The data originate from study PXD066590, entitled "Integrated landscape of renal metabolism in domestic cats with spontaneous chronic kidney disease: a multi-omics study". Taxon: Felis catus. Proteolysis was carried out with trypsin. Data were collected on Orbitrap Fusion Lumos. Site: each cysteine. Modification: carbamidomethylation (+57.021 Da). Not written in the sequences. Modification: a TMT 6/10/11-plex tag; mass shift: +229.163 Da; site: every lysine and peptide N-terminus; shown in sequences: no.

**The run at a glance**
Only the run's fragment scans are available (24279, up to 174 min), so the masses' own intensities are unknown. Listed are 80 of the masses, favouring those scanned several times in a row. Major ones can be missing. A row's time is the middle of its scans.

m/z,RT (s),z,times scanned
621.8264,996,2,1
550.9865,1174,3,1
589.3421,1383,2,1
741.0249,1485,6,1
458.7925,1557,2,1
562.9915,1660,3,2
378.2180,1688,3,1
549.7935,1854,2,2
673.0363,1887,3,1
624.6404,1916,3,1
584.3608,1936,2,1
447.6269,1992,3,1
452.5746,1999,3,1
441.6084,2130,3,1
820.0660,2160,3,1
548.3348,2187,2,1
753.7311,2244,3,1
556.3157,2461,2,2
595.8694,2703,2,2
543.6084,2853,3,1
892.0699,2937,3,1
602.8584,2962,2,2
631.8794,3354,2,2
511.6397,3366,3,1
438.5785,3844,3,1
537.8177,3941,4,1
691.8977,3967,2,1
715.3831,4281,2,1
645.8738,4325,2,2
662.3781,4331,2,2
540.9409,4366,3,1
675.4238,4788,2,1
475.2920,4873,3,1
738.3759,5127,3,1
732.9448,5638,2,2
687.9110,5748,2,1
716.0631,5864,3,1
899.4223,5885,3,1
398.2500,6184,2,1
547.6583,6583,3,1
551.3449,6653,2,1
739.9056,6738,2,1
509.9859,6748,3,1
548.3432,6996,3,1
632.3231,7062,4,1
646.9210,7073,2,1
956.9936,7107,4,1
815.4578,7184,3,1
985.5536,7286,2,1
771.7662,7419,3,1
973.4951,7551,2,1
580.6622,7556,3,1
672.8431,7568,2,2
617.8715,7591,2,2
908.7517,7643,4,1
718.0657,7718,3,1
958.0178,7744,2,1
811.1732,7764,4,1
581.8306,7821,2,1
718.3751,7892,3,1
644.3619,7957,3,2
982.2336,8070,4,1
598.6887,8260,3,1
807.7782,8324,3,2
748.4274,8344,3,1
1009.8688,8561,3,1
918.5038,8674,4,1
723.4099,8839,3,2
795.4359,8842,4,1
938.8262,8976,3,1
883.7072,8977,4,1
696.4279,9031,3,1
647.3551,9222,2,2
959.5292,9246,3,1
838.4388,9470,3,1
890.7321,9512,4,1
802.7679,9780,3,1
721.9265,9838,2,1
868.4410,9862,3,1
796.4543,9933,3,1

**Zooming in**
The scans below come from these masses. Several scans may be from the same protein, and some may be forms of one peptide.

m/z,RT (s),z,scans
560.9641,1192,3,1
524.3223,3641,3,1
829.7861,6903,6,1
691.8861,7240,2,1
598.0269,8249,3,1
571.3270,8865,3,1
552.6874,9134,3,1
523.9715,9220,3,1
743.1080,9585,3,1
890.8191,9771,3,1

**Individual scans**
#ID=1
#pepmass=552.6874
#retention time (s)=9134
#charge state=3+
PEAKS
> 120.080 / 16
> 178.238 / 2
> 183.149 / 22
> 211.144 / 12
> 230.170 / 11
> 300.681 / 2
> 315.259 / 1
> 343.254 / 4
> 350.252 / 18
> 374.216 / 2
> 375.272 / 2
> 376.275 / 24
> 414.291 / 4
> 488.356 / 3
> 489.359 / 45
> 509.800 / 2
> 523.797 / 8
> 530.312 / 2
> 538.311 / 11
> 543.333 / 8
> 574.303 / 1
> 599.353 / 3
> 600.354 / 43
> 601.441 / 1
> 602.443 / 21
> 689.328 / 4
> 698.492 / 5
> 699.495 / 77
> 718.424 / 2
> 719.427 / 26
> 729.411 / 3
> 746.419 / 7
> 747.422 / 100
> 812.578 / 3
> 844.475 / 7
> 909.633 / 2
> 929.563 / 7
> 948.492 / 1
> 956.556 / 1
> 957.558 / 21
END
Interpreted peaks: y1 376.275, y2 489.359, y3 602.443, y4 699.495, y4++ 350.252, y5 812.578, y6 909.633, b1 343.254, b2 414.291, b3 543.333, b4 600.354, b5 747.422, b6 844.475, b7 957.558, b5-H2O 729.411, a1 315.259, a5 719.427, a7 929.563, int(PL-CO) 183.149, int(PL) 211.144, F immonium 120.080, tag ion 230.170
Hits:
- LAEGFPLPLLK (99%)
Protein: Lipopolysaccharide-binding protein (LBP, A0ABI8A2Q5)

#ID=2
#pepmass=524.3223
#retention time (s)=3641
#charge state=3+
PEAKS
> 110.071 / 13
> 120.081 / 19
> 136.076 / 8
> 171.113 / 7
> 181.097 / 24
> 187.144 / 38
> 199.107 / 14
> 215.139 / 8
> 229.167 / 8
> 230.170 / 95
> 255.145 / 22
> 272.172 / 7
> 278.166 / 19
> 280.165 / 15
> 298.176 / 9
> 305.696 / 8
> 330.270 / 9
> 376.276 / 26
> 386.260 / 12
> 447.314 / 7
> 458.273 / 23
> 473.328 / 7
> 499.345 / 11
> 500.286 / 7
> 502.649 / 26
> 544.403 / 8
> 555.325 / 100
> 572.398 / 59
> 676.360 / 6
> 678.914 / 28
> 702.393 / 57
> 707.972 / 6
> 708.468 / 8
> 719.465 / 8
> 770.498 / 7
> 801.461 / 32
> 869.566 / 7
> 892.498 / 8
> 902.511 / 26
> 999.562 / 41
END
Interpreted peaks: nothing assigned
Hits: no reliable match

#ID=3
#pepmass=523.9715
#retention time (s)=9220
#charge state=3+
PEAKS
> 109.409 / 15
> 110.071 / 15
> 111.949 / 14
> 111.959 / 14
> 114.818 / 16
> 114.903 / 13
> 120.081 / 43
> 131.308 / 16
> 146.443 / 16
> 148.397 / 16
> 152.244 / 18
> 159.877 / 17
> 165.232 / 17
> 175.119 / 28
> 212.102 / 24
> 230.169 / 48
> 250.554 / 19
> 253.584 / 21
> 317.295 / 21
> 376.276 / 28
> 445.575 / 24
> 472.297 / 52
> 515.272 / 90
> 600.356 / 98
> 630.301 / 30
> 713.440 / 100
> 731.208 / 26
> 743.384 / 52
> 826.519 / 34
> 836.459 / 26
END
Interpreted peaks: y1 175.119, y4 515.272, y5 630.301, y6 743.384, b2 472.297, b3 600.356, b4 713.440, b5 826.519, tag ion 230.169
Hits:
- LEQLLLDGPWR via the M+1 peak (99%)
Protein: non-specific serine/threonine protein kinase (CDC42BPB, A0ABI7X6C2)

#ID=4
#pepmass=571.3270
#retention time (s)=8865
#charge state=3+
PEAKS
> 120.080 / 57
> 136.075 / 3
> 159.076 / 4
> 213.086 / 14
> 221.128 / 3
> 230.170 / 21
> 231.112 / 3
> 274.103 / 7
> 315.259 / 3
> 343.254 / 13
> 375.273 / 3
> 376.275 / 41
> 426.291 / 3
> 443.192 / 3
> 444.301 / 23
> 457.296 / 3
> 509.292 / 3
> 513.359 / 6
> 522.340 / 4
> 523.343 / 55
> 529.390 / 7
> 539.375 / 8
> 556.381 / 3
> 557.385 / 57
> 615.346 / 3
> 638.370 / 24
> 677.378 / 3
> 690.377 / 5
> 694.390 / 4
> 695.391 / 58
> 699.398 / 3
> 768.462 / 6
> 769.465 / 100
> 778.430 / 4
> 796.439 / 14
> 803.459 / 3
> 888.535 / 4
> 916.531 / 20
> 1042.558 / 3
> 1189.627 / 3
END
Interpreted peaks: y1 376.275, y2 523.343, y3 638.370, y4 695.391, y5 796.439, b1 343.254, b2 444.301, b3 557.385, b5 769.465, b6 916.531, b9 1189.627, y4-H2O 677.378, y5-H2O 778.430, b2-H2O 426.291, b3-H2O 539.375, a1 315.259, a3 529.390, a6 888.535, int(TG) 159.076, int(PD) 213.086, int(TGD) 274.103, F immonium 120.080, tag ion 230.170
Hits:
- ITLPDFTGDFK (99%)
Protein: Lipopolysaccharide-binding protein (LBP, A0ABI8A2Q5)

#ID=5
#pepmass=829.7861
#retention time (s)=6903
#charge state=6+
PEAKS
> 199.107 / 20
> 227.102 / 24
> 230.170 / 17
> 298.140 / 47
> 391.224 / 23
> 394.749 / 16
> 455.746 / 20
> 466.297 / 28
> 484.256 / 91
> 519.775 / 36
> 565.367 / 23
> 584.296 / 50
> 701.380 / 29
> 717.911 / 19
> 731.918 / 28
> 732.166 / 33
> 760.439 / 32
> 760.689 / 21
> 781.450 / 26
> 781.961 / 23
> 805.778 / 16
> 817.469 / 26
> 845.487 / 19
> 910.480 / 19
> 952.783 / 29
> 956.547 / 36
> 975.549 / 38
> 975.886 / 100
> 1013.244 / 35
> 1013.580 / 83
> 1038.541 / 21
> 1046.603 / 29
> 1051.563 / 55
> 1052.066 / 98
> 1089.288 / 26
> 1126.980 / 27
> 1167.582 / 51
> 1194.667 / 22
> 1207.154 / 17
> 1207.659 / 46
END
Interpreted peaks: y5++ 394.749, y19++ 1207.154, y21+++ 956.547, y22+++ 975.549, y23+++ 1013.244, y25+++ 1089.288, y26+++ 1126.980, b2 466.297, b3 565.367, b5 781.450, b5++ 391.224, b6 910.480, b6++ 455.746, b7++ 484.256, b8 1038.541, b8++ 519.775, b9 1167.582, b9++ 584.296, int(EP-CO) 199.107, int(EP) 227.102, int(AEP) 298.140, tag ion 230.170, y22+++ M+1 975.886, y23+++ M+1 1013.580, y19++ M+1 1207.659
Hits:
- VHVSEEGAEPEAMLEVLGPKPALPAGTEDTAKEDAANRK (65%)
- VHVSEEGAEPEAMLQVLGPKPTLPAGAEDTAKEDAANRK via the M+1 peak (25%)
More than one peptide fits the precursor and some of the fragments.
Protein: Gelsolin (GSN, Q3SX14, Bos taurus), a common contaminant, if the peptide is right

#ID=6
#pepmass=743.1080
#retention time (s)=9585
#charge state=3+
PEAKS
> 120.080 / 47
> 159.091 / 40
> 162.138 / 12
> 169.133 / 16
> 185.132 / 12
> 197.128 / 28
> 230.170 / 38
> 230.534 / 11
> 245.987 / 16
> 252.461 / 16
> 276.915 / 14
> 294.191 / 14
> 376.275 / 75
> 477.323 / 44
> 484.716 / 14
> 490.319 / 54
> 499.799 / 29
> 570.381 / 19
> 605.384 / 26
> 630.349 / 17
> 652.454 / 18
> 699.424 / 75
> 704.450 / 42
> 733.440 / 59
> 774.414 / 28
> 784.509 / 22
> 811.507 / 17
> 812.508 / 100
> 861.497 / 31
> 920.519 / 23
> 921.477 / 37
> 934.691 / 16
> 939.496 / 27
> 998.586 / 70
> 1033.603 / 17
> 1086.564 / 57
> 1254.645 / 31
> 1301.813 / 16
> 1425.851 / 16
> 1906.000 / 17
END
Interpreted peaks: y1 376.275, y2 490.319, y4 704.450, y6 920.519, y7 1033.603, b3 570.381, b4 699.424, b5 812.508, b6 998.586, a5 784.509, int(PV-CO) 169.133, int(PV) 197.128, W immonium 159.091, tag ion 230.170
Hits:
- VIQEIWPVLSETLNK (99%)
Protein: Exportin-1/Importin-beta-like domain-containing protein (TNPO3, A0ABI7X138)

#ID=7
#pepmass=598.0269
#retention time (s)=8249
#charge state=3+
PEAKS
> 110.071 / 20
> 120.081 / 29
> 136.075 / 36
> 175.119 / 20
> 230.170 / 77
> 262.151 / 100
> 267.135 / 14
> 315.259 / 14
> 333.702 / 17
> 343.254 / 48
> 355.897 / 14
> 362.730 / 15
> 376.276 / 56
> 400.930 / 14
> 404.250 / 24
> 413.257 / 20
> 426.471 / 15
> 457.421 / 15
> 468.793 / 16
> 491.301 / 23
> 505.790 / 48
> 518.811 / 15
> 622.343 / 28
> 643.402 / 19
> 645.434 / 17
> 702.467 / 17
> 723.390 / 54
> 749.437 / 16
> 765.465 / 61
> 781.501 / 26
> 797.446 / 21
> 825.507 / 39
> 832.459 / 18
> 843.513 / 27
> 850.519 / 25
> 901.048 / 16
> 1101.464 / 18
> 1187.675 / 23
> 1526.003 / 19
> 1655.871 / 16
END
Interpreted peaks: y1 376.276, y2 491.301, y3 622.343, y4 723.390, b1 343.254, b6 843.513, b6-H2O 825.507, a1 315.259, tag ion 230.170
Hits:
- IVQATTLLTMDK (95%)
Protein: Afadin, adherens junction formation factor (AFDN, A0ABI7ZT48)

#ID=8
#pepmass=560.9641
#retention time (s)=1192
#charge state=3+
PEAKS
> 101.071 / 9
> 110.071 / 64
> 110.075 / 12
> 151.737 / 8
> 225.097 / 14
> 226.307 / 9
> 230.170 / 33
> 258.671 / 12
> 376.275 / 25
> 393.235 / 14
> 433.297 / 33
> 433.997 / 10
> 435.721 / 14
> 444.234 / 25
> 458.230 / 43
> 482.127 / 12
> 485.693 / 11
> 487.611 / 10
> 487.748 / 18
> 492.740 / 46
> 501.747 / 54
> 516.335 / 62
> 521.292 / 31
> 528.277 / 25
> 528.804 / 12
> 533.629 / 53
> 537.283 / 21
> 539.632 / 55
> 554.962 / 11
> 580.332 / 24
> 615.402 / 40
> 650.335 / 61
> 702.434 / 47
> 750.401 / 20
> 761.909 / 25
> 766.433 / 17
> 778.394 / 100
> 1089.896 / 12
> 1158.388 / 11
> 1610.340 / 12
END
Interpreted peaks: y1 376.275, y2 433.297, y3 580.332, y5 766.433, b1 393.235, b2 521.292, b3 650.335, b4 778.394, b5++ 458.230, b6++ 501.747, y3-CH4SO 516.335, y4-CH4SO 615.402, y5-CH4SO 702.434, b6-H2O++ 492.740, a4 750.401, parent-CH4SO+++ 539.632, parent-H2O+++ 554.962, int(HS) 225.097, Q immonium 101.071, H immonium 110.071, tag ion 230.170
Hits:
- YQEQHSVM[Oxidation]GK (99%)
Protein: Peroxisomal biogenesis factor 19 (PEX19, A0ABI7WXI1)

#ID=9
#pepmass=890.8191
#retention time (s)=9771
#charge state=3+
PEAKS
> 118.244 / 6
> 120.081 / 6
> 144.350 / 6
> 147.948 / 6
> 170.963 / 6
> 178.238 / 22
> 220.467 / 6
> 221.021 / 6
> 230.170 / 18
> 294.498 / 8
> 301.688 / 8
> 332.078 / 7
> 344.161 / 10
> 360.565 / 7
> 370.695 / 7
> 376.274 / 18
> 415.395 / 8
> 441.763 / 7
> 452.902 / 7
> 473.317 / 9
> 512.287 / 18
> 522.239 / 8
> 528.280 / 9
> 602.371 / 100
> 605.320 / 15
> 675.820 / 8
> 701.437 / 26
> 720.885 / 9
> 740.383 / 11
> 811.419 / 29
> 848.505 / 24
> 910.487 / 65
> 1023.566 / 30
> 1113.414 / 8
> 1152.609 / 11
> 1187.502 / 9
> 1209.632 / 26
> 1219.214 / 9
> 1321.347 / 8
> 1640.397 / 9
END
Interpreted peaks: y1 376.274, y3 602.371, y3++ 301.688, y4 701.437, y5 848.505, b4 740.383, b5 811.419, b6 910.487, b7 1023.566, b8 1152.609, b9 1209.632, F immonium 120.081, tag ion 230.170
Hits:
- FFSEAVIEGLASDGGLFVPEK (99%)
Protein: Threonine synthase N-terminal domain-containing protein (THNSL1, A0ABI7YCG1)

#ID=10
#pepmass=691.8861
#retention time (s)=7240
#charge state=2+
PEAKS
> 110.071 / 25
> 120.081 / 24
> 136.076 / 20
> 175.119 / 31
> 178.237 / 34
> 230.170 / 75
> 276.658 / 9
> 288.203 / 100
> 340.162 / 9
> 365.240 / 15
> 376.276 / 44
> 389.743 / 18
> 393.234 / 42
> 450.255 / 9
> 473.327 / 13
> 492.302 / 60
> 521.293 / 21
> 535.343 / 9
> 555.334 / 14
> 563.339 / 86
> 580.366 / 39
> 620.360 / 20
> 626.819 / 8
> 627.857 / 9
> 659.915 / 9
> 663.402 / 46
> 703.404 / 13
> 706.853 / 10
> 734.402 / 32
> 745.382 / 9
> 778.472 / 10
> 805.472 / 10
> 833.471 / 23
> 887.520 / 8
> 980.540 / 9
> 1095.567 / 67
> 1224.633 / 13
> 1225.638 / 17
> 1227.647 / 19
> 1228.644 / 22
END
Interpreted peaks: y1 175.119, y2 288.203, b2 450.255, b3 521.293, b4 620.360, b5 734.402, b6 833.471, b7 980.540, b8 1095.567, a6 805.472, F immonium 120.081, Y immonium 136.076, tag ion 230.170
Hits:
- GYAVNVFDIR (98%)
Protein: NAD(P) dependent 3-beta-hydroxysteroid dehydrogenase NSDHL (NSDHL, A0ABI7VRK9)

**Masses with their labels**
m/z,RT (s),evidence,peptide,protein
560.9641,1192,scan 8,YQEQHSVM[Oxidation]GK,PEX19
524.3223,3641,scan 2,unassigned,-
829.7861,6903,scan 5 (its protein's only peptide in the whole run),VHVSEEGAEPEAMLEVLGPKPALPAGTEDTAKEDAANRK (uncertain),"GSN of Bos taurus, a contaminant, if the peptide is right (rests on one peptide)"
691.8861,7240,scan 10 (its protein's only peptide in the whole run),GYAVNVFDIR,NSDHL (rests on one peptide)
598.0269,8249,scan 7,IVQATTLLTMDK,AFDN
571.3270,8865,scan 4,ITLPDFTGDFK,LBP
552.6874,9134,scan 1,LAEGFPLPLLK,LBP
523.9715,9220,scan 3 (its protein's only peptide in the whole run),LEQLLLDGPWR via the M+1 peak,CDC42BPB (rests on one peptide)
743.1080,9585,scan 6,VIQEIWPVLSETLNK,TNPO3
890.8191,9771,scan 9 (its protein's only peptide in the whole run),FFSEAVIEGLASDGGLFVPEK,THNSL1 (rests on one peptide)

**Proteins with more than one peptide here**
- Scans 1 and 4: 2 peptides of Lipopolysaccharide-binding protein (LBP, A0ABI8A2Q5). These scans cover residues 57-67 and 460-470 of its 497 residues.